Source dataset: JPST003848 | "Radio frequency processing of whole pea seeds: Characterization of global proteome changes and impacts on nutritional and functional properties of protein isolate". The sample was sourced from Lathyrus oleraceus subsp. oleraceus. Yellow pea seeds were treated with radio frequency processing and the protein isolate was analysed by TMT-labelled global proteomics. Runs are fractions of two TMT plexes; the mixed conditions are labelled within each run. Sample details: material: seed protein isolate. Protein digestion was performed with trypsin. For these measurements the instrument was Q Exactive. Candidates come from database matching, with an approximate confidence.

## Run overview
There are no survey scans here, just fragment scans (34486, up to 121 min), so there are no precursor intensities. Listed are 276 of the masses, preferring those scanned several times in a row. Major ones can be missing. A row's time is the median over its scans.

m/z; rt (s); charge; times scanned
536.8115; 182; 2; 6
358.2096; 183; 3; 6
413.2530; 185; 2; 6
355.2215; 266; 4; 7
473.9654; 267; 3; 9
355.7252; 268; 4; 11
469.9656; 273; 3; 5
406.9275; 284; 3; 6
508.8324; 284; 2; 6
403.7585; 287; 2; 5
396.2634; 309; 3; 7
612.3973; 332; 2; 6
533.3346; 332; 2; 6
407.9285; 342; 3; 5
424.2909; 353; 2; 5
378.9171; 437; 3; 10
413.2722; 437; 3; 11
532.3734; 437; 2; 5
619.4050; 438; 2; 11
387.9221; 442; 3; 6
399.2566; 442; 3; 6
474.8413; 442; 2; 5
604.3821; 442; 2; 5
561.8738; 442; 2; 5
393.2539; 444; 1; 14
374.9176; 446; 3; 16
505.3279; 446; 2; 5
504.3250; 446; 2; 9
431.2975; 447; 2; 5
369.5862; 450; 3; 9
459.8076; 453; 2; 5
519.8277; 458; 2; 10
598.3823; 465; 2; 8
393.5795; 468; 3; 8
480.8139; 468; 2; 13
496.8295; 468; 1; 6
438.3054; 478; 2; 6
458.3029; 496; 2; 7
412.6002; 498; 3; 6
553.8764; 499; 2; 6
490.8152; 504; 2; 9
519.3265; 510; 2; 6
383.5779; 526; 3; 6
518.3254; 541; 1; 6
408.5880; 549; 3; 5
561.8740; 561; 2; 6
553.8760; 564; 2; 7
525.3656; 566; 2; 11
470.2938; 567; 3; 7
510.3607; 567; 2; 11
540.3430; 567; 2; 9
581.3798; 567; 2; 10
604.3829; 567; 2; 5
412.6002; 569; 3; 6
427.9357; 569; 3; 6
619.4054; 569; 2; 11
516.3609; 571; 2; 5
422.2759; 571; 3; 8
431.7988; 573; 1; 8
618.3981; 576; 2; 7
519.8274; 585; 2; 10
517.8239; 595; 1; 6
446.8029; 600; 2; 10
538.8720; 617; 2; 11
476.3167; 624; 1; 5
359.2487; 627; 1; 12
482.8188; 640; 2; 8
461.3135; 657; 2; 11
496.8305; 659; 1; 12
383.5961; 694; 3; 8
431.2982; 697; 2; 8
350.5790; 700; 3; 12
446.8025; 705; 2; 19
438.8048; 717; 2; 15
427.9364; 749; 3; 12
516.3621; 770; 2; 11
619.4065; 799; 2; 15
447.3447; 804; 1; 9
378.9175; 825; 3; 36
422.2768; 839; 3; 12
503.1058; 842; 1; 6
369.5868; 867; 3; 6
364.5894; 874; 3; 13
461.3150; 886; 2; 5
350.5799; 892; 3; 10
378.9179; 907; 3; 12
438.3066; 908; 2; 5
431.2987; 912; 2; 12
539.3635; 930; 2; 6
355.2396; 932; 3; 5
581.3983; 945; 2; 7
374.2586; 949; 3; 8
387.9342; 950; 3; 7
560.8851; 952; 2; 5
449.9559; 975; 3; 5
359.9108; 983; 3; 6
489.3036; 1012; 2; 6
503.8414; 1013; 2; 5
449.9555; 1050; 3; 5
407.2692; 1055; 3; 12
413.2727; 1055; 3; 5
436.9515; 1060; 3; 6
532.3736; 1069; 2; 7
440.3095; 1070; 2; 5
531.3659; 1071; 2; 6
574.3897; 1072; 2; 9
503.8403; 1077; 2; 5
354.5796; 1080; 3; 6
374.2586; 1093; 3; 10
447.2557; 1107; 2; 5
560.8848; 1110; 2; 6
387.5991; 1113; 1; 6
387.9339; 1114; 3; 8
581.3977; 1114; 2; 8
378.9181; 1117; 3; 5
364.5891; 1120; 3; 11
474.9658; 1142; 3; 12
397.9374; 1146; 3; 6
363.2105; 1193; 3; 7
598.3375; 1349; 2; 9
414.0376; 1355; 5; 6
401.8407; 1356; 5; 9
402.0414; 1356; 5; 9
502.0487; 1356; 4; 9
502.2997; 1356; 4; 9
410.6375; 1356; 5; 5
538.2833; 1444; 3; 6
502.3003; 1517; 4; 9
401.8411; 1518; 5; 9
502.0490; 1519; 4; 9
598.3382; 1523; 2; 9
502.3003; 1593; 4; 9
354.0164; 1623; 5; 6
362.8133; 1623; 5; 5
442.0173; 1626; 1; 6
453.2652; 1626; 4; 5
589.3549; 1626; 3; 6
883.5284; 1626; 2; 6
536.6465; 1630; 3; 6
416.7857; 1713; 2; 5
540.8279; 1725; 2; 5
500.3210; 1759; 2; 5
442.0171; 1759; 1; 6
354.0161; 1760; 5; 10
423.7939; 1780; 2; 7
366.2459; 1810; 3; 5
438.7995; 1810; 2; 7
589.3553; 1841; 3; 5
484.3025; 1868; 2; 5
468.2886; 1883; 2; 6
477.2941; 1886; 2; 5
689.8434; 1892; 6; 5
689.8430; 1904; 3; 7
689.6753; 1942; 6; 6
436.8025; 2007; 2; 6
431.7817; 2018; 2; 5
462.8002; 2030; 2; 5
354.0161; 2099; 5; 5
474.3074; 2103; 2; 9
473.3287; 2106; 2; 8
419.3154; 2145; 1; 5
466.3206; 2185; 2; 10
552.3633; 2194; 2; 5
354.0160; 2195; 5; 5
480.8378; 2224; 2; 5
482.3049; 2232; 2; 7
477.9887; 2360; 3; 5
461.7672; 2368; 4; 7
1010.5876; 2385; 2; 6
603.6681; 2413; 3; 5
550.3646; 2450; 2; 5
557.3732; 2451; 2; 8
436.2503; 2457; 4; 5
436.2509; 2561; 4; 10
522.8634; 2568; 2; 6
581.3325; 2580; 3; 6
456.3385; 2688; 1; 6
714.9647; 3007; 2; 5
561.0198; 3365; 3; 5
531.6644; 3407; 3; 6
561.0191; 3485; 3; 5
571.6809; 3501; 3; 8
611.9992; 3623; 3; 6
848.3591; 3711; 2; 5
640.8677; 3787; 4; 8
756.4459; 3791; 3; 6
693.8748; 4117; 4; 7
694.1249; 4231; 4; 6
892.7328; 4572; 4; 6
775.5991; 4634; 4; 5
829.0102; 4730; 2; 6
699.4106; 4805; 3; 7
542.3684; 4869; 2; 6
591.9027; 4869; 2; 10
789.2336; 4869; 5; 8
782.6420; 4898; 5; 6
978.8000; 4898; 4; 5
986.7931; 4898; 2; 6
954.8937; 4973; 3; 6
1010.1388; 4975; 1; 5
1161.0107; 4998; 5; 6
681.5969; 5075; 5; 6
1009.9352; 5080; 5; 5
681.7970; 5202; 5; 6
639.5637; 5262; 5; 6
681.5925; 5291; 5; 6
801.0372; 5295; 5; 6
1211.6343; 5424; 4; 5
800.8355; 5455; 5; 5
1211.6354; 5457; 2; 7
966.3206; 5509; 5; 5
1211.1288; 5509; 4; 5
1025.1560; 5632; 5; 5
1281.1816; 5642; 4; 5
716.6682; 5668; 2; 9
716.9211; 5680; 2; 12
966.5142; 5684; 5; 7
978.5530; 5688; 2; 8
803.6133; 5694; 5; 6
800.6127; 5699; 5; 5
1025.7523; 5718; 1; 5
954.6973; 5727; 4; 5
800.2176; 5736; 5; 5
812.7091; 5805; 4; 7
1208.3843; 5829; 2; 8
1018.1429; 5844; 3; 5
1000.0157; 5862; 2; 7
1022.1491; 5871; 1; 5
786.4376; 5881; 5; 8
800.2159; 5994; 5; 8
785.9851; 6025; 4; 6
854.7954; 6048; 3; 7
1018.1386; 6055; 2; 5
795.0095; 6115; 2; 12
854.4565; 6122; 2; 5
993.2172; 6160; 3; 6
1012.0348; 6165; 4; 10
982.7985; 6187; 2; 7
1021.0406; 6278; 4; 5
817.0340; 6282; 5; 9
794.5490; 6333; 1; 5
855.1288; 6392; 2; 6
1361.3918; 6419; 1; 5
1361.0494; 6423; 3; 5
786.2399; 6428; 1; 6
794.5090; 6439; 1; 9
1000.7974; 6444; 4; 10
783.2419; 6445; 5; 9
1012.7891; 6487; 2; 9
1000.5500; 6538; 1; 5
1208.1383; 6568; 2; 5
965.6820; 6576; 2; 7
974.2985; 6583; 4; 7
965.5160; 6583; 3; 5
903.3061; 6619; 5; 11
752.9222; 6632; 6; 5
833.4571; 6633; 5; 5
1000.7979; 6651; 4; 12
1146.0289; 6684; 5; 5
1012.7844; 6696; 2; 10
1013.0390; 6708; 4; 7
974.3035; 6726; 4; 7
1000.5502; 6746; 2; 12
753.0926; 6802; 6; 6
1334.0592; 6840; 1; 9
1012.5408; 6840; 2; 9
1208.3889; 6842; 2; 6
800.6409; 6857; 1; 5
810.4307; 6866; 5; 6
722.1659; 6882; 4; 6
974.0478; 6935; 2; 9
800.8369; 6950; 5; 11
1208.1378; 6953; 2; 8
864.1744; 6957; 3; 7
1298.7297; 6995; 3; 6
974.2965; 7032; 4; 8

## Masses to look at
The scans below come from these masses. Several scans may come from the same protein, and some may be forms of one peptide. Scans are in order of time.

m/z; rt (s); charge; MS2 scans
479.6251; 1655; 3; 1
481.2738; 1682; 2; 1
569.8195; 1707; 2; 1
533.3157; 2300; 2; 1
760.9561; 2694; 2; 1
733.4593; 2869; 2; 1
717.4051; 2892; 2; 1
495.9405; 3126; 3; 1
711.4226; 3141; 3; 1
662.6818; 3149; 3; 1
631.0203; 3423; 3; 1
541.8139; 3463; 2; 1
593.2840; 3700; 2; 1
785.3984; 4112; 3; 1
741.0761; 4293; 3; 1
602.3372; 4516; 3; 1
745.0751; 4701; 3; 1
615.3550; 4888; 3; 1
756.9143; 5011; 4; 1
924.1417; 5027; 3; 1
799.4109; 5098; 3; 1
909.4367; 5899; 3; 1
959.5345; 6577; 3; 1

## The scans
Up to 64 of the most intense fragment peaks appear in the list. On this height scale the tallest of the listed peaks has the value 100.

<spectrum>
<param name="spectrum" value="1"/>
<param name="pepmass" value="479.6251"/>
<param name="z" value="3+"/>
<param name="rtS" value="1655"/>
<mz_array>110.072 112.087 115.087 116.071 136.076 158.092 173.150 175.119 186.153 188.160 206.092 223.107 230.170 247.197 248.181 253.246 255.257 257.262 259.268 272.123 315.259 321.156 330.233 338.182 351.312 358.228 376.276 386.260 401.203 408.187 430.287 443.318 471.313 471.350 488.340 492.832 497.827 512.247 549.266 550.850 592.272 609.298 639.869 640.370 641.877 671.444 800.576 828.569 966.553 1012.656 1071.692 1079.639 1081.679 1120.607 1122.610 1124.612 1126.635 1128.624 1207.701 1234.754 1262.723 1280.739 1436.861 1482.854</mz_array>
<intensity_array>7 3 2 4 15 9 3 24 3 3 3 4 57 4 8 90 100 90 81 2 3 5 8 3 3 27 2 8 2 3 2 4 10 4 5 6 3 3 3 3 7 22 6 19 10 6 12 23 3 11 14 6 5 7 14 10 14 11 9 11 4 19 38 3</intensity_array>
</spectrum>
Peptide: [TMT6plex]-QIK[TMT6plex]PSSYR
Chance of being right: 0.99
Protein: UBX domain-containing protein (KIW84_042067, A0A9D5AS47)
What each peak is:
| m/z | ion |
|---|---|
| 175.119 | y1 +R |
| 338.182 | y2 +Y |
| 512.247 | y4 +SS |
| 609.298 | y5 +P |
| 966.553 | y6 +K[TMT6plex] |
| 1079.639 | y7 +I |
| 358.228 | b1 +[TMT6plex]-Q |
| 471.313 | b2 +I |
| 828.569 | b3 +K[TMT6plex] |
| 1012.656 | b5 +PS |
| 158.092 | y1-NH3 |
| 321.156 | y2-NH3 |
| 408.187 | y3-NH3 |
| 592.272 | y5-NH3 |
| 497.827 | b5-H2O²⁺ |
| 1081.679 | b6-H2O |
| 330.233 | a1 |
| 443.318 | a2 |
| 800.576 | a3 |
| 1436.861 | precursor |
| 272.123 | int PSS |
| 112.087 | imm(R-NH3) |
| 136.076 | imm(Y) |
| 230.170 | tag ion |

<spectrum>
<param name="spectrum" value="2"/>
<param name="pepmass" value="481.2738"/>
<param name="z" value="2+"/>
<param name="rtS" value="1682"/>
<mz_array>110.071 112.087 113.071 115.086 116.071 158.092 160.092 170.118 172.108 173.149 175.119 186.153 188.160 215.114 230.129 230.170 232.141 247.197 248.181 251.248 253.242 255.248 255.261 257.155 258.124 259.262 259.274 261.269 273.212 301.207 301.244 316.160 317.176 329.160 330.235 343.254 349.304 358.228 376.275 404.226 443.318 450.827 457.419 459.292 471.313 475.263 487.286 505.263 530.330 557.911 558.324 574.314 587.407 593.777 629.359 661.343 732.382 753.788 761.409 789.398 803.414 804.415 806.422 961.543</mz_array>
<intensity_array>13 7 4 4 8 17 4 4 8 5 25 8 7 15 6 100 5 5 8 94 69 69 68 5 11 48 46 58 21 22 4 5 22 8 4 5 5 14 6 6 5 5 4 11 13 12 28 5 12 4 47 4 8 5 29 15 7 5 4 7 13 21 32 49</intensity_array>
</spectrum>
Peptide: [TMT6plex]-AWAATGR
Chance of being right: 0.99
Protein: Alpha-galactosidase (KIW84_052758, A0A9D4WSZ9)
What each peak is:
| m/z | ion |
|---|---|
| 175.119 | y1 +R |
| 232.141 | y2 +G |
| 404.226 | y4 +AT |
| 475.263 | y5 +A |
| 661.343 | y6 +W |
| 301.207 | b1 +[TMT6plex]-A |
| 487.286 | b2 +W |
| 558.324 | b3 +A |
| 629.359 | b4 +A |
| 158.092 | y1-NH3 |
| 215.114 | y2-NH3 |
| 316.160 | y3-NH3 |
| 273.212 | a1 |
| 459.292 | a2 |
| 530.330 | a3 |
| 961.543 | precursor |
| 329.160 | int WAA |
| 112.087 | imm(R-NH3) |
| 230.170 | tag ion |

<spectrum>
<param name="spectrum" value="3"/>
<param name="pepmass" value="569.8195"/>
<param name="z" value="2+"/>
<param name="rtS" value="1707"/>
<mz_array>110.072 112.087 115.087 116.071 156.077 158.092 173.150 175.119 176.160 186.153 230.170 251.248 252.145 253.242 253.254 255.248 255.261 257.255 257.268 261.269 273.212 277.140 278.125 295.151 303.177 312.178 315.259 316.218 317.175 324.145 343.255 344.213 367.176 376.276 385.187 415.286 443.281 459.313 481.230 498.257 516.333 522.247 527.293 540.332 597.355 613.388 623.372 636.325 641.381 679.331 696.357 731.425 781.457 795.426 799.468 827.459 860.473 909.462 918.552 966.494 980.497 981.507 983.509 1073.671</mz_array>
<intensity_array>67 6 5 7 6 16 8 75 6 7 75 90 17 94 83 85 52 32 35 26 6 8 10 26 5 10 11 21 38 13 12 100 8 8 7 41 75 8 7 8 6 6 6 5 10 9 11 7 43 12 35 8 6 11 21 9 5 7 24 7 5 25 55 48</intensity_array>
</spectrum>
Peptide: [TMT6plex]-NVPTWHR
Chance of being right: 0.99
Protein: GTP-binding nuclear protein (KIW84_050992, A0A9D4WLG9)
What each peak is:
| m/z | ion |
|---|---|
| 175.119 | y1 +R |
| 312.178 | y2 +H |
| 498.257 | y3 +W |
| 696.357 | y5 +PT |
| 795.426 | y6 +V |
| 344.213 | b1 +[TMT6plex]-N |
| 443.281 | b2 +V |
| 540.332 | b3 +P |
| 641.381 | b4 +T |
| 827.459 | b5 +W |
| 158.092 | y1-NH3 |
| 295.151 | y2-NH3 |
| 481.230 | y3-NH3 |
| 679.331 | y5-NH3 |
| 623.372 | b4-H2O |
| 316.218 | a1 |
| 415.286 | a2 |
| 613.388 | a4 |
| 799.468 | a5 |
| 367.176 | int PTW-H2O |
| 385.187 | int PTW |
| 522.247 | int PTWH |
| 110.072 | imm(H) |
| 112.087 | imm(R-NH3) |
| 230.170 | tag ion |

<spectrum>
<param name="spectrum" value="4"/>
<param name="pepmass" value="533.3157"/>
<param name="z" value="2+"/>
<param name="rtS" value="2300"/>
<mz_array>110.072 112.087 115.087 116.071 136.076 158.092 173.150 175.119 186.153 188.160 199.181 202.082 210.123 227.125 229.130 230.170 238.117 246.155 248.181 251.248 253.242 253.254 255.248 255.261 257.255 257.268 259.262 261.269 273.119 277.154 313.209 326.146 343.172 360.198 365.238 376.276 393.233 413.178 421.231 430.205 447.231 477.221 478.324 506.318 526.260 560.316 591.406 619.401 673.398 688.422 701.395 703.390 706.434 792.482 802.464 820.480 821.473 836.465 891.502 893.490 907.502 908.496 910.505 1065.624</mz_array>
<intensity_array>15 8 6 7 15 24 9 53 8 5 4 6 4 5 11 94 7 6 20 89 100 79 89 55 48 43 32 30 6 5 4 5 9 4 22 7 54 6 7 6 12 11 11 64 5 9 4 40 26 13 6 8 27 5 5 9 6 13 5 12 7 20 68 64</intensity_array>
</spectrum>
Peptide: [TMT6plex]-YLLSNAR
Chance of being right: 0.99
Protein: 1,4-alpha-glucan-branching enzyme 1, chloroplastic/amyloplastic (SBEI, Q41058)
What each peak is:
| m/z | ion |
|---|---|
| 175.119 | y1 +R |
| 246.155 | y2 +A |
| 360.198 | y3 +N |
| 447.231 | y4 +S |
| 560.316 | y5 +L |
| 673.398 | y6 +L |
| 393.233 | b1 +[TMT6plex]-Y |
| 506.318 | b2 +L |
| 619.401 | b3 +L |
| 706.434 | b4 +S |
| 820.480 | b5 +N |
| 158.092 | y1-NH3 |
| 229.130 | y2-NH3 |
| 343.172 | y3-NH3 |
| 430.205 | y4-NH3 |
| 688.422 | b4-H2O |
| 802.464 | b5-H2O |
| 365.238 | a1 |
| 478.324 | a2 |
| 591.406 | a3 |
| 792.482 | a5 |
| 1065.624 | precursor |
| 273.119 | int SNA |
| 112.087 | imm(R-NH3) |
| 136.076 | imm(Y) |
| 230.170 | tag ion |

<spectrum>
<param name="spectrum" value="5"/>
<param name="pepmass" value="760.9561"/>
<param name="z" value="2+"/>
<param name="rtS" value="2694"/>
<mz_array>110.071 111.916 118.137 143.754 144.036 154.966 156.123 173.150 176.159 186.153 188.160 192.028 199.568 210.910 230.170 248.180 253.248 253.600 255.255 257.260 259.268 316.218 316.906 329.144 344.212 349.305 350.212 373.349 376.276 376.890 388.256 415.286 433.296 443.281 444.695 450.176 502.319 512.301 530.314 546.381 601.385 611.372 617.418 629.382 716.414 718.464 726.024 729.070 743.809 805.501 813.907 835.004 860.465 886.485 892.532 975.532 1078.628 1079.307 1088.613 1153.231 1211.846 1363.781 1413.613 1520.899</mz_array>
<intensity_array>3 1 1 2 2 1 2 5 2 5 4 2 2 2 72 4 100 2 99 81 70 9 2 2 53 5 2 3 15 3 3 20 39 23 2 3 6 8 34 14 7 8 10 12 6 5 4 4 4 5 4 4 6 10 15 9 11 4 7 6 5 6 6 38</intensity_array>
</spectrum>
Peptide: [TMT6plex]-NVSVSSTALGK[TMT6plex]
Chance of being right: 0.99
Protein: UBX domain-containing protein (KIW84_042067, A0A9D5AS47)
What each peak is:
| m/z | ion |
|---|---|
| 376.276 | y1 +K[TMT6plex] |
| 433.296 | y2 +G |
| 546.381 | y3 +L |
| 617.418 | y4 +A |
| 718.464 | y5 +T |
| 805.501 | y6 +S |
| 892.532 | y7 +S |
| 1078.628 | y9 +SV |
| 344.212 | b1 +[TMT6plex]-N |
| 443.281 | b2 +V |
| 530.314 | b3 +S |
| 629.382 | b4 +V |
| 716.414 | b5 +S |
| 975.532 | b8 +STA |
| 1088.613 | b9 +L |
| 512.301 | b3-H2O |
| 611.372 | b4-H2O |
| 886.485 | b7-H2O |
| 316.218 | a1 |
| 415.286 | a2 |
| 502.319 | a3 |
| 601.385 | a4 |
| 1520.899 | precursor |
| 230.170 | tag ion |

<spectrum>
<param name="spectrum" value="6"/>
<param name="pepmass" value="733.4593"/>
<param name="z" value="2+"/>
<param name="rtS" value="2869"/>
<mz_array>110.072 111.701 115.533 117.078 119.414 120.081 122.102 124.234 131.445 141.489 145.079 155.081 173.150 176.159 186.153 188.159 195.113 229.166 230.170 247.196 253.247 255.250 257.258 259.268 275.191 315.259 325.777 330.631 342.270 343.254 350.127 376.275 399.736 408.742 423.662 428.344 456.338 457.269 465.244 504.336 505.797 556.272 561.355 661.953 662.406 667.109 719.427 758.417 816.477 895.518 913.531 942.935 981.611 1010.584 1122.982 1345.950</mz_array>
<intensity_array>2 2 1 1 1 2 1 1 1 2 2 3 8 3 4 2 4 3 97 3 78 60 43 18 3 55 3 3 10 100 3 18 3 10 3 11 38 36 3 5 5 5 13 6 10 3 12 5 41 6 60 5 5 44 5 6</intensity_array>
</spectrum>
Peptide: [TMT6plex]-IIPPPGTGQK[TMT6plex]
Chance of being right: 0.99
Protein: 1,4-alpha-glucan-branching enzyme 1, chloroplastic/amyloplastic (SBEI, Q41058)
What each peak is:
| m/z | ion |
|---|---|
| 376.275 | y1 +K[TMT6plex] |
| 504.336 | y2 +Q |
| 561.355 | y3 +G |
| 662.406 | y4 +T |
| 719.427 | y5 +G |
| 816.477 | y6 +P |
| 408.742 | y6²⁺ |
| 913.531 | y7 +P |
| 457.269 | y7²⁺ |
| 1010.584 | y8 +P |
| 505.797 | y8²⁺ |
| 343.254 | b1 +[TMT6plex]-I |
| 456.338 | b2 +I |
| 399.736 | y6-H2O²⁺ |
| 895.518 | y7-H2O |
| 315.259 | a1 |
| 428.344 | a2 |
| 155.081 | int PG |
| 195.113 | int PP |
| 230.170 | tag ion |

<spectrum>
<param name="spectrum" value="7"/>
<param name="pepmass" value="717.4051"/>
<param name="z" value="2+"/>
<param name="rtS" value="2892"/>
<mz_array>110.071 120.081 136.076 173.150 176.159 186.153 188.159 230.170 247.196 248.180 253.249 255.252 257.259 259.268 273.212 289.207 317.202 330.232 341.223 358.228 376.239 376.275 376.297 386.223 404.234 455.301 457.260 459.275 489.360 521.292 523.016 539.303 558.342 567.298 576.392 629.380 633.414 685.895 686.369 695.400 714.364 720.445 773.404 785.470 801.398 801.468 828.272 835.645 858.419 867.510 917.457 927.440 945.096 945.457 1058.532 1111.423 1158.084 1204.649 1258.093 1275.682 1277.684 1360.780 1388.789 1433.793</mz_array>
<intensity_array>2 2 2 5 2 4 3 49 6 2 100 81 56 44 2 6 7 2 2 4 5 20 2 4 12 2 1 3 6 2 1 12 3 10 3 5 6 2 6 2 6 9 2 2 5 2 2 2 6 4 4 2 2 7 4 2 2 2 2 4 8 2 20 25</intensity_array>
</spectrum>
Peptide: [TMT6plex]-SSYFSGSLK[TMT6plex]
Chance of being right: 0.99
Protein: Peptidase A1 domain-containing protein (KIW84_051575, A0A9D4WME7)
What each peak is:
| m/z | ion |
|---|---|
| 376.275 | y1 +K[TMT6plex] |
| 489.360 | y2 +L |
| 576.392 | y3 +S |
| 633.414 | y4 +G |
| 720.445 | y5 +S |
| 867.510 | y6 +F |
| 317.202 | b1 +[TMT6plex]-S |
| 404.234 | b2 +S |
| 567.298 | b3 +Y |
| 714.364 | b4 +F |
| 801.398 | b5 +S |
| 858.419 | b6 +G |
| 945.457 | b7 +S |
| 1058.532 | b8 +L |
| 386.223 | b2-H2O |
| 927.440 | b7-H2O |
| 289.207 | a1 |
| 376.239 | a2 |
| 539.303 | a3 |
| 686.369 | a4 |
| 773.404 | a5 |
| 917.457 | a7 |
| 120.081 | imm(F) |
| 136.076 | imm(Y) |
| 230.170 | tag ion |

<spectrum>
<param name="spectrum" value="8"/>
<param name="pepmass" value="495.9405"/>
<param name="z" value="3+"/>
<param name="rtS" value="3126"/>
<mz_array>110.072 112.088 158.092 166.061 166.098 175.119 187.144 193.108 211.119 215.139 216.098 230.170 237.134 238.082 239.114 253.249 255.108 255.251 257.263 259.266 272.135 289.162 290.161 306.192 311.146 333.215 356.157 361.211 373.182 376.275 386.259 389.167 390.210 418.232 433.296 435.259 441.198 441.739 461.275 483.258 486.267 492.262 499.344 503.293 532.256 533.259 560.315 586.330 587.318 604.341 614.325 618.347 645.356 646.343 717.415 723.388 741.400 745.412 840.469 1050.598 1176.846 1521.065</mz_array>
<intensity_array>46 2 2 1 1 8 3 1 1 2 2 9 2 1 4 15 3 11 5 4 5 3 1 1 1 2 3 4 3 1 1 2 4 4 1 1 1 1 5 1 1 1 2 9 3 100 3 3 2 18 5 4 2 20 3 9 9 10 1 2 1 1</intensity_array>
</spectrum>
Peptide: [TMT6plex]-MGDIVHTLTNR
Chance of being right: 0.99
Protein: 1,4-alpha-glucan-branching enzyme 1, chloroplastic/amyloplastic (SBEI, Q41058)
What each peak is:
| m/z | ion |
|---|---|
| 175.119 | y1 +R |
| 289.162 | y2 +N |
| 390.210 | y3 +T |
| 503.293 | y4 +L |
| 604.341 | y5 +T |
| 741.400 | y6 +H |
| 840.469 | y7 +V |
| 361.211 | b1 +[TMT6plex]-M |
| 418.232 | b2 +G |
| 533.259 | b3 +D |
| 646.343 | b4 +I |
| 745.412 | b5 +V |
| 441.739 | b6²⁺ +H |
| 492.262 | b7²⁺ +T |
| 158.092 | y1-NH3 |
| 272.135 | y2-NH3 |
| 373.182 | y3-NH3 |
| 486.267 | y4-NH3 |
| 586.330 | y5-H2O |
| 587.318 | y5-NH3 |
| 723.388 | y6-H2O |
| 483.258 | b7-H2O²⁺ |
| 333.215 | a1 |
| 618.347 | a4 |
| 717.415 | a5 |
| 187.144 | int TL-CO |
| 211.119 | int HT-CO |
| 215.139 | int TL |
| 216.098 | int TN |
| 237.134 | int VH |
| 239.114 | int HT |
| 110.072 | imm(H) |
| 112.088 | imm(R-NH3) |
| 230.170 | tag ion |

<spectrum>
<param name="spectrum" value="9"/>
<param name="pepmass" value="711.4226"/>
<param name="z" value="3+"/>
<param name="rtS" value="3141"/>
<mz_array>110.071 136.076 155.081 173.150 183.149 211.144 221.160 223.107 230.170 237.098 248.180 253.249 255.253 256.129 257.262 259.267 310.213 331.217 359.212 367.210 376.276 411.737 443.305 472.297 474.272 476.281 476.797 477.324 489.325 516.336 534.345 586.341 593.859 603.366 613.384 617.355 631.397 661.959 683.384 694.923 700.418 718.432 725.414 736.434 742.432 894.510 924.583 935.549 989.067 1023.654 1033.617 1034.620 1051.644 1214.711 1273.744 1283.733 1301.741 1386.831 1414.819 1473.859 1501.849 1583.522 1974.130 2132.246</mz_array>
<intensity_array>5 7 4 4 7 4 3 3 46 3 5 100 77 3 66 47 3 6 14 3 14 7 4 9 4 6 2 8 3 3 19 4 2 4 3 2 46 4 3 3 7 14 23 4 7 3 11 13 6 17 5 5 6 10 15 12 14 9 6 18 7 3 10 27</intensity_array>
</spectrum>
Peptide: [TMT6plex]-ELNRPIVYSLSPGTK[TMT6plex]
Chance of being right: 0.99
Protein: Alpha-galactosidase (KIW84_052758, A0A9D4WSZ9)
What each peak is:
| m/z | ion |
|---|---|
| 376.276 | y1 +K[TMT6plex] |
| 477.324 | y2 +T |
| 534.345 | y3 +G |
| 631.397 | y4 +P |
| 718.432 | y5 +S |
| 359.212 | b1 +[TMT6plex]-E |
| 472.297 | b2 +L |
| 586.341 | b3 +N |
| 742.432 | b4 +R |
| 476.797 | b6²⁺ +PI |
| 1051.644 | b7 +V |
| 1214.711 | b8 +Y |
| 1301.741 | b9 +S |
| 1414.819 | b10 +L |
| 1501.849 | b11 +S |
| 516.336 | y3-H2O |
| 613.384 | y4-H2O |
| 700.418 | y5-H2O |
| 725.414 | b4-NH3 |
| 411.737 | b5-NH3²⁺ |
| 935.549 | b6-NH3 |
| 1034.620 | b7-NH3 |
| 1283.733 | b9-H2O |
| 331.217 | a1 |
| 1023.654 | a7 |
| 1273.744 | a9 |
| 1386.831 | a10 |
| 1473.859 | a11 |
| 2132.246 | precursor |
| 256.129 | int PGT |
| 310.213 | int PIV |
| 136.076 | imm(Y) |
| 230.170 | tag ion |

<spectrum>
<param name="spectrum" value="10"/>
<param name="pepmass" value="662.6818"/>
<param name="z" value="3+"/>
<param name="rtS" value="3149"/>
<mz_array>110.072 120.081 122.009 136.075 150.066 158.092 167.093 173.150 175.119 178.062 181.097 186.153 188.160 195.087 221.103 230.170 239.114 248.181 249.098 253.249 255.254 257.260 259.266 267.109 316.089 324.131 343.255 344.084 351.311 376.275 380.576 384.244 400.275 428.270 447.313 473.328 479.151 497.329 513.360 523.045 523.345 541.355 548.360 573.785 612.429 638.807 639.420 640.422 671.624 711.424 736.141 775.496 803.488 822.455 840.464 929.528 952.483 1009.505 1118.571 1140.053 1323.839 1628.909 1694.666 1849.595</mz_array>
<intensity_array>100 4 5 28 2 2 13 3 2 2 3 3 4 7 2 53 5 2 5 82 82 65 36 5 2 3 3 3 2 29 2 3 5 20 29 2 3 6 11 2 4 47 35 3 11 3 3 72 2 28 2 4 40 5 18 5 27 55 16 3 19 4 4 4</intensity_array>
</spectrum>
Peptide: [+229.1629]-PTLVYC[+45.9877]GHEYTAK[+229.1629]
Chance of being right: 0.90
Protein: hydroxyacylglutathione hydrolase (KIW84_021973, A0A9D5B4P6)
What each peak is:
| m/z | ion |
|---|---|
| 376.275 | y1 +K[+229.1629] |
| 447.313 | y2 +A |
| 548.360 | y3 +T |
| 711.424 | y4 +Y |
| 840.464 | y5 +E |
| 428.270 | b2 +[+229.1629]-PT |
| 541.355 | b3 +L |
| 640.422 | b4 +V |
| 803.488 | b5 +Y |
| 952.483 | b6 +C[+45.9877] |
| 1009.505 | b7 +G |
| 573.785 | b8²⁺ +H |
| 822.455 | y5-H2O |
| 523.345 | b3-H2O |
| 400.275 | a2 |
| 513.360 | a3 |
| 612.429 | a4 |
| 775.496 | a5 |
| 167.093 | int GH-CO |
| 195.087 | int GH |
| 239.114 | int HE-CO |
| 249.098 | int HE-H2O |
| 267.109 | int HE |
| 324.131 | int GHE |
| 344.084 | int C[+45.9877]GH |
| 110.072 | imm(H) |
| 136.075 | imm(Y) |
| 230.170 | tag ion |

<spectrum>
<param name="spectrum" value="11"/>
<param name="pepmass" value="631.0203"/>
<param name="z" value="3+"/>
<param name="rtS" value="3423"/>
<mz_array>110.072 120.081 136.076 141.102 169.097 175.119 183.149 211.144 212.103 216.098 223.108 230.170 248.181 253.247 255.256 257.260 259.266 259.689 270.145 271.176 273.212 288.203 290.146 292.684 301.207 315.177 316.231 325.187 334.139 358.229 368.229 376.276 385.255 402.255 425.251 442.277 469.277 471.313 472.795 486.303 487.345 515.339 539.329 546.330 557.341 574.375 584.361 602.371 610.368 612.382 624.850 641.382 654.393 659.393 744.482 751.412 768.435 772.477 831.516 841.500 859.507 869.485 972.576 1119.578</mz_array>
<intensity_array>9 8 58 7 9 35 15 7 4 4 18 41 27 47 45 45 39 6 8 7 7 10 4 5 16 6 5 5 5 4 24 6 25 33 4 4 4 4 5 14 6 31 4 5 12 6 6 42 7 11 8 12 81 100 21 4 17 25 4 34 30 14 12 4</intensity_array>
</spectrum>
Peptide: [TMT6plex]-ATLSGISYTNPATPLR
Chance of being right: 0.99
Protein: Monocopper oxidase-like protein sku5 (KIW84_042154, A0A9D4XCA5)
What each peak is:
| m/z | ion |
|---|---|
| 175.119 | y1 +R |
| 288.203 | y2 +L |
| 385.255 | y3 +P |
| 486.303 | y4 +T |
| 557.341 | y5 +A |
| 654.393 | y6 +P |
| 768.435 | y7 +N |
| 869.485 | y8 +T |
| 1119.578 | y10 +SY |
| 301.207 | b1 +[TMT6plex]-A |
| 402.255 | b2 +T |
| 515.339 | b3 +L |
| 602.371 | b4 +S |
| 659.393 | b5 +G |
| 772.477 | b6 +I |
| 859.507 | b7 +S |
| 271.176 | y2-NH3 |
| 368.229 | y3-NH3 |
| 469.277 | y4-NH3 |
| 539.329 | y5-H2O |
| 751.412 | y7-NH3 |
| 584.361 | b4-H2O |
| 641.382 | b5-H2O |
| 841.500 | b7-H2O |
| 273.212 | a1 |
| 487.345 | a3 |
| 574.375 | a4 |
| 744.482 | a6 |
| 831.516 | a7 |
| 141.102 | int PA-CO |
| 169.097 | int PA |
| 183.149 | int PL-CO |
| 211.144 | int PL |
| 212.103 | int NP |
| 216.098 | int TN |
| 270.145 | int PAT |
| 136.076 | imm(Y) |
| 230.170 | tag ion |

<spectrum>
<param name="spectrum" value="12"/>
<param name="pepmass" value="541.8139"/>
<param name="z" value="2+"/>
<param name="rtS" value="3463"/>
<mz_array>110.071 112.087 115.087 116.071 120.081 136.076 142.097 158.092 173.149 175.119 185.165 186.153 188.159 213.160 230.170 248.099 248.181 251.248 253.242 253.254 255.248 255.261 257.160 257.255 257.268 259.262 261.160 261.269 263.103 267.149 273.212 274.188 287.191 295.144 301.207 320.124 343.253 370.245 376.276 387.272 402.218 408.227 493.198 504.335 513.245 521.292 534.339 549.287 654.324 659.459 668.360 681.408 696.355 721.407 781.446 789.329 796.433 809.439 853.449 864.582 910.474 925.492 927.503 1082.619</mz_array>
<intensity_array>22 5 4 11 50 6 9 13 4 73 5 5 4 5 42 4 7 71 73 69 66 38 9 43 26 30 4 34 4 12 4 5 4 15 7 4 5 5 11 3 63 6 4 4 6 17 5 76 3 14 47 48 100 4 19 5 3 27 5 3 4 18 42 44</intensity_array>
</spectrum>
Peptide: [TMT6plex]-GDFFLVR
Chance of being right: 0.99
Protein: Cell division control protein 48 E (KIW84_061976, A0A9D5A326)
What each peak is:
| m/z | ion |
|---|---|
| 175.119 | y1 +R |
| 274.188 | y2 +V |
| 387.272 | y3 +L |
| 534.339 | y4 +F |
| 681.408 | y5 +F |
| 796.433 | y6 +D |
| 287.191 | b1 +[TMT6plex]-G |
| 402.218 | b2 +D |
| 549.287 | b3 +F |
| 696.355 | b4 +F |
| 809.439 | b5 +L |
| 158.092 | y1-NH3 |
| 257.160 | y2-NH3 |
| 370.245 | y3-NH3 |
| 521.292 | a3 |
| 668.360 | a4 |
| 781.446 | a5 |
| 1082.619 | precursor |
| 408.227 | int FFL |
| 112.087 | imm(R-NH3) |
| 120.081 | imm(F) |
| 230.170 | tag ion |

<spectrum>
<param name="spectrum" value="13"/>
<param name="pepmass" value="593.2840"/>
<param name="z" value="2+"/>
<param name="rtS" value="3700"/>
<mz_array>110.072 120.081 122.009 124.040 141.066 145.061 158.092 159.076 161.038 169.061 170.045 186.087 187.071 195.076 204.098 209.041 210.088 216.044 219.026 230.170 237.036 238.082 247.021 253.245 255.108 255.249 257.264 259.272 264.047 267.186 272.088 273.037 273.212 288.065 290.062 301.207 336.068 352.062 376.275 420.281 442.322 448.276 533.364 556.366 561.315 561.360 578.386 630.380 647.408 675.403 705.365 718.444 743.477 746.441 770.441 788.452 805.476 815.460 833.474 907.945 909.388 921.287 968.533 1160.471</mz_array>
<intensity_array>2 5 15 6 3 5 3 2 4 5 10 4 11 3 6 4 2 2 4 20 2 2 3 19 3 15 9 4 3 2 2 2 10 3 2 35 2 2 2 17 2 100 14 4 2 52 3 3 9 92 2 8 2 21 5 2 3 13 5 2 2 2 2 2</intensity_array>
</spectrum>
Peptide: [+229.1629]-AFINASC[+45.9877]NA
Chance of being right: 0.90
Protein: 60S ribosomal protein L10 (KIW84_021974, A0A9D5B626)
What each peak is:
| m/z | ion |
|---|---|
| 204.098 | y2 +NA |
| 301.207 | b1 +[+229.1629]-A |
| 448.276 | b2 +F |
| 561.360 | b3 +I |
| 675.403 | b4 +N |
| 746.441 | b5 +A |
| 833.474 | b6 +S |
| 186.087 | y2-H2O |
| 187.071 | y2-NH3 |
| 336.068 | y3-NH3 |
| 815.460 | b6-H2O |
| 273.212 | a1 |
| 420.281 | a2 |
| 533.364 | a3 |
| 647.408 | a4 |
| 718.444 | a5 |
| 805.476 | a6 |
| 141.066 | int AS-H2O |
| 159.076 | int AS |
| 209.041 | int SC[+45.9877]-CO |
| 219.026 | int SC[+45.9877]-H2O |
| 237.036 | int SC[+45.9877] |
| 264.047 | int C[+45.9877]N |
| 120.081 | imm(F) |
| 230.170 | tag ion |

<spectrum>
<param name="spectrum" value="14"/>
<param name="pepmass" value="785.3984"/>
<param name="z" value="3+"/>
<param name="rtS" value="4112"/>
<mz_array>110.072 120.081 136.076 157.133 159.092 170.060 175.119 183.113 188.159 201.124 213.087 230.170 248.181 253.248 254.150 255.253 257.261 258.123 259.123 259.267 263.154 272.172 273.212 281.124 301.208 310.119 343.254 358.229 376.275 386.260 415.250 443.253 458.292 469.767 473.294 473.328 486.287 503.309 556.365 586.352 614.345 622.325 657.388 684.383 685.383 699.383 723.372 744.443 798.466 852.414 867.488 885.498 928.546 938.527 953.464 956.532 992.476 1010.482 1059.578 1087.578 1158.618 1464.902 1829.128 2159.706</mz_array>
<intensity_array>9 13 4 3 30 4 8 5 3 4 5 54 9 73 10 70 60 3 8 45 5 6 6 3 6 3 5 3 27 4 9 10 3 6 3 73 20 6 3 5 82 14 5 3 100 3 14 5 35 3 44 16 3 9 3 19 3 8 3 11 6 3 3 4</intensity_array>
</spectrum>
Peptide: [+229.1629]-AGGAQAISAMAWGTETC[+45.9877]PK[+229.1629]
Chance of being right: 0.90
Protein: Histidinol dehydrogenase, chloroplastic (KIW84_014580, A0A9D5BNL5)
What each peak is:
| m/z | ion |
|---|---|
| 376.275 | y1 +K[+229.1629] |
| 473.328 | y2 +P |
| 622.325 | y3 +C[+45.9877] |
| 723.372 | y4 +T |
| 852.414 | y5 +E |
| 953.464 | y6 +T |
| 1010.482 | y7 +G |
| 301.208 | b1 +[+229.1629]-A |
| 358.229 | b2 +G |
| 415.250 | b3 +G |
| 486.287 | b4 +A |
| 614.345 | b5 +Q |
| 685.383 | b6 +A |
| 798.466 | b7 +I |
| 885.498 | b8 +S |
| 956.532 | b9 +A |
| 1087.578 | b10 +M |
| 1158.618 | b11 +A |
| 992.476 | y7-H2O |
| 867.488 | b8-H2O |
| 938.527 | b9-H2O |
| 273.212 | a1 |
| 458.292 | a4 |
| 586.352 | a5 |
| 657.388 | a6 |
| 928.546 | a9 |
| 1059.578 | a10 |
| 183.113 | int IS-H2O |
| 201.124 | int IS |
| 258.123 | int AW |
| 159.092 | imm(W) |
| 230.170 | tag ion |

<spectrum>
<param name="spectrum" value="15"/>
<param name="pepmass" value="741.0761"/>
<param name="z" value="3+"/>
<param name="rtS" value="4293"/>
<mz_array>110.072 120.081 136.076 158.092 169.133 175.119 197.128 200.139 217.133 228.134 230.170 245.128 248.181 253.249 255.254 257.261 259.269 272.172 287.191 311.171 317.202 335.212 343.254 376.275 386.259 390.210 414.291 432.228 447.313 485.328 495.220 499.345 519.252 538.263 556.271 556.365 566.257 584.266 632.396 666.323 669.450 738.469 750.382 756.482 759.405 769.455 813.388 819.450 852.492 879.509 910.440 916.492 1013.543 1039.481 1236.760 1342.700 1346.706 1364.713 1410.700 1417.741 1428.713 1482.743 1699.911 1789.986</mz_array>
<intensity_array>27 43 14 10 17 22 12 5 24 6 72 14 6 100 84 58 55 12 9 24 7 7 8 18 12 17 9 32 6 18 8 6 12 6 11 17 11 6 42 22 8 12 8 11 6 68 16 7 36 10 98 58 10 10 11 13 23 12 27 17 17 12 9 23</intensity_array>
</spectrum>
Peptide: [TMT6plex]-SN[Deamidated]YNFEK[TMT6plex]PFLYLAR
Chance of being right: 0.50
Alternative assignments: something unlisted (0.50)
Protein: GTP-binding nuclear protein (KIW84_050992, A0A9D4WLG9), if the peptide is right
What each peak is:
| m/z | ion |
|---|---|
| 175.119 | y1 +R |
| 879.509 | y7 |
| 1236.760 | y8 +K[TMT6plex] |
| 1789.986 | y12 |
| 317.202 | b1 +[TMT6plex]-S |
| 432.228 | b2 +N[Deamidated] |
| 1342.700 | b7 |
| 1699.911 | b10 +PFL |
| 158.092 | y1-NH3 |
| 120.081 | imm(F) |
| 136.076 | imm(Y) |
| 230.170 | tag ion |

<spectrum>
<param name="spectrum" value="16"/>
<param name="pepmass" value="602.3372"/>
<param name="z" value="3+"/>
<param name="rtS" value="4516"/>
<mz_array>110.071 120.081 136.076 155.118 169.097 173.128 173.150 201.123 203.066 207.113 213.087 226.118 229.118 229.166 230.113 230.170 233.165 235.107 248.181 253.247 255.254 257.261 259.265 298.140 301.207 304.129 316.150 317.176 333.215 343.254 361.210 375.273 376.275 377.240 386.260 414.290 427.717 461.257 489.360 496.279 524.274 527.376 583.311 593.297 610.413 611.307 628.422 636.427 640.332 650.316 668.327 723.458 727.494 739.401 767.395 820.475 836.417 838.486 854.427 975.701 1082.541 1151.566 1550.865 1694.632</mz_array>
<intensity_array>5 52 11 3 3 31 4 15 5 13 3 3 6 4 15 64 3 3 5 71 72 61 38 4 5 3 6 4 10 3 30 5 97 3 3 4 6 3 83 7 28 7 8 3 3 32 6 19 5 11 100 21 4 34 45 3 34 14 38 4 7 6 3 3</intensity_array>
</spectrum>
Peptide: [TMT6plex]-MYSGVSLDSFLK[TMT6plex]
Chance of being right: 0.99
Protein: Histidinol dehydrogenase, chloroplastic (KIW84_014580, A0A9D5BNL5)
What each peak is:
| m/z | ion |
|---|---|
| 376.275 | y1 +K[TMT6plex] |
| 489.360 | y2 +L |
| 636.427 | y3 +F |
| 723.458 | y4 +S |
| 838.486 | y5 +D |
| 361.210 | b1 +[TMT6plex]-M |
| 524.274 | b2 +Y |
| 611.307 | b3 +S |
| 668.327 | b4 +G |
| 767.395 | b5 +V |
| 854.427 | b6 +S |
| 1082.541 | b8 +LD |
| 820.475 | y5-H2O |
| 593.297 | b3-H2O |
| 650.316 | b4-H2O |
| 836.417 | b6-H2O |
| 1151.566 | b9-H2O |
| 333.215 | a1 |
| 496.279 | a2 |
| 583.311 | a3 |
| 640.332 | a4 |
| 739.401 | a5 |
| 173.128 | int SL-CO |
| 201.123 | int SL |
| 203.066 | int DS |
| 207.113 | int SF-CO |
| 229.118 | int LD |
| 235.107 | int SF |
| 298.140 | int SLD-H2O |
| 316.150 | int SLD |
| 120.081 | imm(F) |
| 136.076 | imm(Y) |
| 230.170 | tag ion |

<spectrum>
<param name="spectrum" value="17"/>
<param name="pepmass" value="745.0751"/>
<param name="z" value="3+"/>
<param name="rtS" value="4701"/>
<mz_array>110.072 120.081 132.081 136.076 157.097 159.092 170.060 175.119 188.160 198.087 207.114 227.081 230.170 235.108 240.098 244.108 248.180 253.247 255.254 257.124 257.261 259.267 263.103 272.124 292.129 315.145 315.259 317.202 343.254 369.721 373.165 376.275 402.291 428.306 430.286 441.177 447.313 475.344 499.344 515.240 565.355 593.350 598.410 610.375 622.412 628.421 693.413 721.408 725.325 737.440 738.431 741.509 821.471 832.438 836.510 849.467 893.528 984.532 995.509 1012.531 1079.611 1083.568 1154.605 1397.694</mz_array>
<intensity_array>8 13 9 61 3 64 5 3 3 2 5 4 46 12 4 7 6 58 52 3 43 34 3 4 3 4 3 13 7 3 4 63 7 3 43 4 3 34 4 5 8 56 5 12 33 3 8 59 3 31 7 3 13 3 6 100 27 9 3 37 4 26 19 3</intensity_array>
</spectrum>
Peptide: [TMT6plex]-SLYQQYAAWGVDFVK[TMT6plex]
Chance of being right: 0.99
Protein: Alpha-galactosidase (KIW84_052758, A0A9D4WSZ9)
What each peak is:
| m/z | ion |
|---|---|
| 376.275 | y1 +K[TMT6plex] |
| 475.344 | y2 +V |
| 622.412 | y3 +F |
| 737.440 | y4 +D |
| 836.510 | y5 +V |
| 893.528 | y6 +G |
| 1079.611 | y7 +W |
| 317.202 | b1 +[TMT6plex]-S |
| 430.286 | b2 +L |
| 593.350 | b3 +Y |
| 721.408 | b4 +Q |
| 849.467 | b5 +Q |
| 1012.531 | b6 +Y |
| 1083.568 | b7 +A |
| 1154.605 | b8 +A |
| 1397.694 | b10 +WG |
| 832.438 | b5-NH3 |
| 995.509 | b6-NH3 |
| 402.291 | a2 |
| 565.355 | a3 |
| 693.413 | a4 |
| 821.471 | a5 |
| 984.532 | a6 |
| 157.097 | int GV |
| 207.114 | int YA-CO |
| 235.108 | int YA |
| 244.108 | int WG |
| 257.124 | int QQ |
| 263.103 | int DF |
| 272.124 | int GVD |
| 292.129 | int YQ |
| 315.145 | int AWG |
| 120.081 | imm(F) |
| 136.076 | imm(Y) |
| 159.092 | imm(W) |
| 230.170 | tag ion |

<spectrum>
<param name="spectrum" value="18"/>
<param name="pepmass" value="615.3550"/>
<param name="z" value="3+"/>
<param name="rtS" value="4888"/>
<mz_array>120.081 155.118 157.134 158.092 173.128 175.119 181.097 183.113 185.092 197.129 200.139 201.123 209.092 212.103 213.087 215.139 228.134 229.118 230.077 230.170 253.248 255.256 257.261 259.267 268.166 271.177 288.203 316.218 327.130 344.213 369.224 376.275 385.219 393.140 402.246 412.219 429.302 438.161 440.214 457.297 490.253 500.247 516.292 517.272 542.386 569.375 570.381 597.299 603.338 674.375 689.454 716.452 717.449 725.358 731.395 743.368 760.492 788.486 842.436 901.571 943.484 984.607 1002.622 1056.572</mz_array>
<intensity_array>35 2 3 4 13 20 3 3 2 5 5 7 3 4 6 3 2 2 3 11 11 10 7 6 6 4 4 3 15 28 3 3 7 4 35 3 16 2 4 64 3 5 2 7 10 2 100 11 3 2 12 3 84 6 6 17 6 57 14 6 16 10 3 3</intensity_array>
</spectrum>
Peptide: [TMT6plex]-NLLFALTVEPDNLR
Chance of being right: 0.99
Protein: hydroxyacylglutathione hydrolase (KIW84_021973, A0A9D5B4P6)
What each peak is:
| m/z | ion |
|---|---|
| 175.119 | y1 +R |
| 288.203 | y2 +L |
| 402.246 | y3 +N |
| 517.272 | y4 +D |
| 743.368 | y6 +EP |
| 842.436 | y7 +V |
| 943.484 | y8 +T |
| 1056.572 | y9 +L |
| 344.213 | b1 +[TMT6plex]-N |
| 457.297 | b2 +L |
| 570.381 | b3 +L |
| 717.449 | b4 +F |
| 788.486 | b5 +A |
| 901.571 | b6 +L |
| 1002.622 | b7 +T |
| 158.092 | y1-NH3 |
| 271.177 | y2-NH3 |
| 385.219 | y3-NH3 |
| 500.247 | y4-NH3 |
| 597.299 | y5-NH3 |
| 725.358 | y6-H2O |
| 984.607 | b7-H2O |
| 316.218 | a1 |
| 429.302 | a2 |
| 542.386 | a3 |
| 689.454 | a4 |
| 760.492 | a5 |
| 173.128 | int TV-CO |
| 183.113 | int TV-H2O |
| 185.092 | int PD-CO |
| 197.129 | int LT-H2O |
| 200.139 | int NL-CO |
| 201.123 | int TV |
| 213.087 | int PD |
| 215.139 | int LT |
| 228.134 | int NL |
| 229.118 | int VE |
| 230.077 | int DN |
| 327.130 | int PDN |
| 440.214 | int PDNL |
| 120.081 | imm(F) |
| 230.170 | tag ion |

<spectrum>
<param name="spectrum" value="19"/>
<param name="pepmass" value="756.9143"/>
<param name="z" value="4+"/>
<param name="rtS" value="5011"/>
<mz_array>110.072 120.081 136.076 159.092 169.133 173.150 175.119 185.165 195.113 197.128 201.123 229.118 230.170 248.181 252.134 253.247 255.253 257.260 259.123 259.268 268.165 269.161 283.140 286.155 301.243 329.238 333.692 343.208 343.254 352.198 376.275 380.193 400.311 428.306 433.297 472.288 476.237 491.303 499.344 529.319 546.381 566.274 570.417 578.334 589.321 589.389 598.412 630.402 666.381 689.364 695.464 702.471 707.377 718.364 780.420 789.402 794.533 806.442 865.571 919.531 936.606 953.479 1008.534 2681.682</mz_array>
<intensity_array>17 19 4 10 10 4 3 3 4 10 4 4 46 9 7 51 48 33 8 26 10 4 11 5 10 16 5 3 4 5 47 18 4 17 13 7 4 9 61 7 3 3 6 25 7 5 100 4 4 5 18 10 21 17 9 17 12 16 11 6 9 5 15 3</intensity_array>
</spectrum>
Peptide: [TMT6plex]-DMLEAITFSNM[Oxidation]YAPEHLIINVK[TMT6plex] selected as M+1
Chance of being right: 0.45
Alternative assignments: [TMT6plex]-DMLEAITFSNMYAPEH[Oxidation]LIINVK[TMT6plex] selected as M+1 (0.10); [TMT6plex]-DMLEAITFSNMYAP[Oxidation]EHLIINVK[TMT6plex] selected as M+1 (0.05); something unlisted (0.40)
Localization is not certain.
Protein: Histidinol dehydrogenase, chloroplastic (KIW84_014580, A0A9D5BNL5), if the peptide is right
What each peak is (top candidate):
| m/z | ion |
|---|---|
| 376.275 | y1 +K[TMT6plex] |
| 589.389 | y3 +NV |
| 702.471 | y4 +I |
| 476.237 | b2 +[TMT6plex]-DM |
| 589.321 | b3 +L |
| 718.364 | b4 +E |
| 789.402 | b5 +A |
| 1008.534 | precursor³⁺ |
| 110.072 | imm(H) |
| 120.081 | imm(F) |
| 136.076 | imm(Y) |
| 230.170 | tag ion |

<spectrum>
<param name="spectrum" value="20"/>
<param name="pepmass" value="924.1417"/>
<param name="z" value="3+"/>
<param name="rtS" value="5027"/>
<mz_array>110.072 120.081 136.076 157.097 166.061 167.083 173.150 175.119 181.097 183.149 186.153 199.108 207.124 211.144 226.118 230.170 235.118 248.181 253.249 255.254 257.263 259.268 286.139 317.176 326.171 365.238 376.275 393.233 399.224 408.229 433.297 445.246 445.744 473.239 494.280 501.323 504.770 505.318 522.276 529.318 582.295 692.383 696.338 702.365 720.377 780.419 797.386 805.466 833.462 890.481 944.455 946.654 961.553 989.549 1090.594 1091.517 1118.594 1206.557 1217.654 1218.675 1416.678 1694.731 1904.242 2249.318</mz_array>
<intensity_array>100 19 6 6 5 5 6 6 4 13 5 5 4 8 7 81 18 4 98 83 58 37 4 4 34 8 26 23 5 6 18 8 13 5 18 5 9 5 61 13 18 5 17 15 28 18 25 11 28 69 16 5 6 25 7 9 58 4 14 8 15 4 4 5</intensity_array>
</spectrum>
Peptide: [+229.1629]-YEPTIGVEVHPLDFFTNC[+45.9877]GK[+229.1629]
Chance of being right: 0.90
Protein: GTP-binding nuclear protein (KIW84_050992, A0A9D4WLG9)
What each peak is:
| m/z | ion |
|---|---|
| 376.275 | y1 +K[+229.1629] |
| 433.297 | y2 +G |
| 582.295 | y3 +C[+45.9877] |
| 696.338 | y4 +N |
| 797.386 | y5 +T |
| 944.455 | y6 +F |
| 1091.517 | y7 +F |
| 1206.557 | y8 +D |
| 1416.678 | y10 +PL |
| 393.233 | b1 +[+229.1629]-Y |
| 522.276 | b2 +E |
| 720.377 | b4 +PT |
| 833.462 | b5 +I |
| 890.481 | b6 +G |
| 989.549 | b7 +V |
| 1118.594 | b8 +E |
| 1217.654 | b9 +V |
| 702.365 | b4-H2O |
| 365.238 | a1 |
| 494.280 | a2 |
| 692.383 | a4 |
| 805.466 | a5 |
| 961.553 | a7 |
| 1090.594 | a8 |
| 157.097 | int GV |
| 181.097 | int PT-H2O |
| 183.149 | int PL-CO |
| 199.108 | int PT |
| 207.124 | int HP-CO |
| 211.144 | int PL |
| 235.118 | int HP |
| 286.139 | int GVE |
| 326.171 | int PLD |
| 399.224 | int IGVE |
| 473.239 | int PLDF |
| 110.072 | imm(H) |
| 120.081 | imm(F) |
| 136.076 | imm(Y) |
| 230.170 | tag ion |

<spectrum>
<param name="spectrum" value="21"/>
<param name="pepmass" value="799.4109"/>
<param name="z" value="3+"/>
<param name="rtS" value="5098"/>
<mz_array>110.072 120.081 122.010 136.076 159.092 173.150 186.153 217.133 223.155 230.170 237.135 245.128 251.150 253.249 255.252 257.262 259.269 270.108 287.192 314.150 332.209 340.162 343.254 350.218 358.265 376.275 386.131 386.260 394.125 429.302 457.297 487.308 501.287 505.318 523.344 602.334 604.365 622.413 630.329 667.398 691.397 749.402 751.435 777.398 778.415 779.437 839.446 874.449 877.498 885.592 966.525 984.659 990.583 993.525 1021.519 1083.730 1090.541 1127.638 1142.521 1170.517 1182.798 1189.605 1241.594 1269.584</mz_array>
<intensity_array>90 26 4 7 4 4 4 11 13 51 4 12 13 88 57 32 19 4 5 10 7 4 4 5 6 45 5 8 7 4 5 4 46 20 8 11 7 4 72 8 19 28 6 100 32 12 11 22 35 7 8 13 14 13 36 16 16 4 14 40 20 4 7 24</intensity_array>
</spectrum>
Peptide: [+229.1629]-GVDEFPFC[+45.9877]VHLVSWEK[+229.1629]
Chance of being right: 0.90
Protein: 60S ribosomal protein L10 (KIW84_021974, A0A9D5B626)
What each peak is:
| m/z | ion |
|---|---|
| 376.275 | y1 +K[+229.1629] |
| 505.318 | y2 +E |
| 691.397 | y3 +W |
| 877.498 | y5 +VS |
| 990.583 | y6 +L |
| 1127.638 | y7 +H |
| 287.192 | b1 +[+229.1629]-G |
| 386.260 | b2 +V |
| 501.287 | b3 +D |
| 630.329 | b4 +E |
| 777.398 | b5 +F |
| 874.449 | b6 +P |
| 1021.519 | b7 +F |
| 1170.517 | b8 +C[+45.9877] |
| 1269.584 | b9 +V |
| 487.308 | y2-H2O |
| 358.265 | a2 |
| 602.334 | a4 |
| 749.402 | a5 |
| 993.525 | a7 |
| 1142.521 | a8 |
| 1241.594 | a9 |
| 217.133 | int FP-CO |
| 223.155 | int HL-CO |
| 237.135 | int VH |
| 245.128 | int FP |
| 251.150 | int HL |
| 350.218 | int VHL |
| 386.131 | int C[+45.9877]VH |
| 394.125 | int PFC[+45.9877] |
| 110.072 | imm(H) |
| 120.081 | imm(F) |
| 159.092 | imm(W) |
| 230.170 | tag ion |

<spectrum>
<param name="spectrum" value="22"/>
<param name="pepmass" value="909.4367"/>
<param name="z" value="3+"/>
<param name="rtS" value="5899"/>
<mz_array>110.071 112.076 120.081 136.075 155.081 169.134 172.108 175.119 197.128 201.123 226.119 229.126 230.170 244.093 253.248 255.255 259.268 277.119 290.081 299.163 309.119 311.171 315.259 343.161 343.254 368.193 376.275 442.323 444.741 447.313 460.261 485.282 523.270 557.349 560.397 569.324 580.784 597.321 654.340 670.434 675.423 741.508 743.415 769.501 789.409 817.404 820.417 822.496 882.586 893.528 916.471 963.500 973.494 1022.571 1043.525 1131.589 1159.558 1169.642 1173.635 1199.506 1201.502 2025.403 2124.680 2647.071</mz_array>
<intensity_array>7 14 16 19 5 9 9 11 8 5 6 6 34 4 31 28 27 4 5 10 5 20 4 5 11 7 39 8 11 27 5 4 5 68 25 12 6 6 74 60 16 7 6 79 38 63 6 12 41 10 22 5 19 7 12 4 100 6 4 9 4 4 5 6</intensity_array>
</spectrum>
Peptide: [+229.1629]-ETHGYVGADLAALC[+45.9877]TEAALQC[+45.9877]IR
Chance of being right: 0.90
Protein: Cell division control protein 48 E (KIW84_061976, A0A9D5A326)
What each peak is:
| m/z | ion |
|---|---|
| 175.119 | y1 +R |
| 820.417 | y7 |
| 1199.506 | y10 +C[+45.9877]TE |
| 460.261 | b2 +[+229.1629]-ET |
| 597.321 | b3 +H |
| 299.163 | b3²⁺ |
| 654.340 | b4 +G |
| 817.404 | b5 +Y |
| 916.471 | b6 +V |
| 973.494 | b7 +G |
| 1159.558 | b9 +AD |
| 569.324 | a3 |
| 789.409 | a5 |
| 244.093 | int GAD |
| 343.161 | int VGAD |
| 110.071 | imm(H) |
| 136.075 | imm(Y) |
| 230.170 | tag ion |

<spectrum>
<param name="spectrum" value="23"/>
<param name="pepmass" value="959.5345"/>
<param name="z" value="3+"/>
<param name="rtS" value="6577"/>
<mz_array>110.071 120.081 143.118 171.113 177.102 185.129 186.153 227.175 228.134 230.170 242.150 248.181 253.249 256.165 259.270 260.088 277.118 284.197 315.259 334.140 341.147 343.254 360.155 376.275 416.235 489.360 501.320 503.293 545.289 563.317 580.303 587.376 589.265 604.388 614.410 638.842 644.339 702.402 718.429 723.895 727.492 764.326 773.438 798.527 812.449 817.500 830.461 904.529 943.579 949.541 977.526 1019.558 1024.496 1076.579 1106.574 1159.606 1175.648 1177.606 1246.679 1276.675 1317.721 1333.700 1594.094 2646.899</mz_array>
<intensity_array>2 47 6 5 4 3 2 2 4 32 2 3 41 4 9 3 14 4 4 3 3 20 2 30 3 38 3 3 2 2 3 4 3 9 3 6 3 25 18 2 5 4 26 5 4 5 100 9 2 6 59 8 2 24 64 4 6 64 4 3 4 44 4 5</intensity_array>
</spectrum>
Peptide: [TMT6plex]-LPFDAGFEAVGIIAAVGDSVNDLK[TMT6plex]
Chance of being right: 0.99
Protein: Enoyl reductase (ER) domain-containing protein (KIW84_073183, A0A9D4VQ77)
What each peak is:
| m/z | ion |
|---|---|
| 376.275 | y1 +K[TMT6plex] |
| 489.360 | y2 +L |
| 604.388 | y3 +D |
| 718.429 | y4 +N |
| 817.500 | y5 +V |
| 904.529 | y6 +S |
| 1019.558 | y7 +D |
| 1076.579 | y8 +G |
| 1175.648 | y9 +V |
| 1246.679 | y10 +A |
| 1317.721 | y11 +A |
| 343.254 | b1 +[TMT6plex]-L |
| 587.376 | b3 +PF |
| 702.402 | b4 +D |
| 773.438 | b5 +A |
| 830.461 | b6 +G |
| 977.526 | b7 +F |
| 1106.574 | b8 +E |
| 1177.606 | b9 +A |
| 1276.675 | b10 +V |
| 1333.700 | b11 +G |
| 812.449 | b6-H2O |
| 1159.606 | b9-H2O |
| 315.259 | a1 |
| 949.541 | a7 |
| 143.118 | int AV-CO |
| 171.113 | int AV |
| 185.129 | int IA |
| 227.175 | int II |
| 228.134 | int AVG |
| 242.150 | int AAV |
| 256.165 | int IAA |
| 260.088 | int GDS |
| 277.118 | int FE |
| 284.197 | int GII |
| 334.140 | int FDA |
| 360.155 | int PFD |
| 120.081 | imm(F) |
| 230.170 | tag ion |

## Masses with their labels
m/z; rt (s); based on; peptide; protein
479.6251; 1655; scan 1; [TMT6plex]-QIK[TMT6plex]PSSYR; UBX domain-containing protein (A0A9D5AS47)
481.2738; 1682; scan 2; [TMT6plex]-AWAATGR; Alpha-galactosidase (A0A9D4WSZ9)
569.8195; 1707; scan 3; [TMT6plex]-NVPTWHR; GTP-binding nuclear protein (A0A9D4WLG9)
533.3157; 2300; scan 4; [TMT6plex]-YLLSNAR; SBEI
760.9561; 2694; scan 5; [TMT6plex]-NVSVSSTALGK[TMT6plex]; UBX domain-containing protein (A0A9D5AS47)
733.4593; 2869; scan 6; [TMT6plex]-IIPPPGTGQK[TMT6plex]; SBEI
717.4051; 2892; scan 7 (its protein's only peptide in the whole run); [TMT6plex]-SSYFSGSLK[TMT6plex]; Peptidase A1 domain-containing protein (A0A9D4WME7) (rests on one peptide)
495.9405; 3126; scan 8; [TMT6plex]-MGDIVHTLTNR; SBEI
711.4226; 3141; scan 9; [TMT6plex]-ELNRPIVYSLSPGTK[TMT6plex]; Alpha-galactosidase (A0A9D4WSZ9)
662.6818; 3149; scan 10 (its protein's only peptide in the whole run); [+229.1629]-PTLVYC[+45.9877]GHEYTAK[+229.1629]; hydroxyacylglutathione hydrolase (A0A9D5B4P6) (rests on one peptide)
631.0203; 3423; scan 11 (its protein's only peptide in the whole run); [TMT6plex]-ATLSGISYTNPATPLR; Monocopper oxidase-like protein sku5 (A0A9D4XCA5) (rests on one peptide)
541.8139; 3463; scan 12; [TMT6plex]-GDFFLVR; Cell division control protein 48 E (A0A9D5A326)
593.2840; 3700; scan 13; [+229.1629]-AFINASC[+45.9877]NA; 60S ribosomal protein L10 (A0A9D5B626)
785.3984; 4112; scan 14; [+229.1629]-AGGAQAISAMAWGTETC[+45.9877]PK[+229.1629]; Histidinol dehydrogenase, chloroplastic (A0A9D5BNL5)
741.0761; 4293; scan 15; [TMT6plex]-SN[Deamidated]YNFEK[TMT6plex]PFLYLAR (uncertain); GTP-binding nuclear protein (A0A9D4WLG9), if the peptide is right
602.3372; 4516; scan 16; [TMT6plex]-MYSGVSLDSFLK[TMT6plex]; Histidinol dehydrogenase, chloroplastic (A0A9D5BNL5)
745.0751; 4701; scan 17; [TMT6plex]-SLYQQYAAWGVDFVK[TMT6plex]; Alpha-galactosidase (A0A9D4WSZ9)
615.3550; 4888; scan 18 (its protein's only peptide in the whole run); [TMT6plex]-NLLFALTVEPDNLR; hydroxyacylglutathione hydrolase (A0A9D5B4P6) (rests on one peptide)
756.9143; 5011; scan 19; [TMT6plex]-DMLEAITFSNM[Oxidation]YAPEHLIINVK[TMT6plex] selected as M+1 (only a guess); Histidinol dehydrogenase, chloroplastic (A0A9D5BNL5), if the peptide is right
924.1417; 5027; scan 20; [+229.1629]-YEPTIGVEVHPLDFFTNC[+45.9877]GK[+229.1629]; GTP-binding nuclear protein (A0A9D4WLG9)
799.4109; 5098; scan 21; [+229.1629]-GVDEFPFC[+45.9877]VHLVSWEK[+229.1629]; 60S ribosomal protein L10 (A0A9D5B626)
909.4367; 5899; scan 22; [+229.1629]-ETHGYVGADLAALC[+45.9877]TEAALQC[+45.9877]IR; Cell division control protein 48 E (A0A9D5A326)
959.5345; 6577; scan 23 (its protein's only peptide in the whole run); [TMT6plex]-LPFDAGFEAVGIIAAVGDSVNDLK[TMT6plex]; Enoyl reductase (ER) domain-containing protein (A0A9D4VQ77) (rests on one peptide)

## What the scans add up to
- Scans 1 and 5: 2 peptides of UBX domain-containing protein (KIW84_042067, A0A9D5AS47). These scans cover residues 325-335 and 541-548 of its 584 residues.
- Scans 2, 9 and 17: 3 peptides of Alpha-galactosidase (KIW84_052758, A0A9D4WSZ9). These scans cover residues 204-218, 241-255 and 560-566 of its 644 residues.
- Scans 3 and 20: 2 peptides of GTP-binding nuclear protein (KIW84_050992, A0A9D4WLG9). These scans cover residues 42-61 and 103-109 of its 221 residues. Scan 15 may belong here too.
- Scans 4, 6 and 8: 3 peptides of 1,4-alpha-glucan-branching enzyme 1, chloroplastic/amyloplastic (SBEI, Q41058). These scans cover residues 158-167, 474-480 and 593-603 of its 922 residues.
- Scans 10 and 18: 2 peptides of hydroxyacylglutathione hydrolase (KIW84_021973, A0A9D5B4P6). These scans cover residues 167-193 of its 258 residues.
- Scans 12 and 22: 2 peptides of Cell division control protein 48 E (KIW84_061976, A0A9D5A326). These scans cover residues 154-160 and 406-428 of its 808 residues.
- Scans 13 and 21: 2 peptides of 60S ribosomal protein L10 (KIW84_021974, A0A9D5B626). These scans cover residues 131-146 and 303-311 of its 311 residues.
- Scans 14 and 16: 2 peptides of Histidinol dehydrogenase, chloroplastic (KIW84_014580, A0A9D5BNL5). These scans cover residues 228-246 and 422-433 of its 482 residues. Scan 19 may belong here too.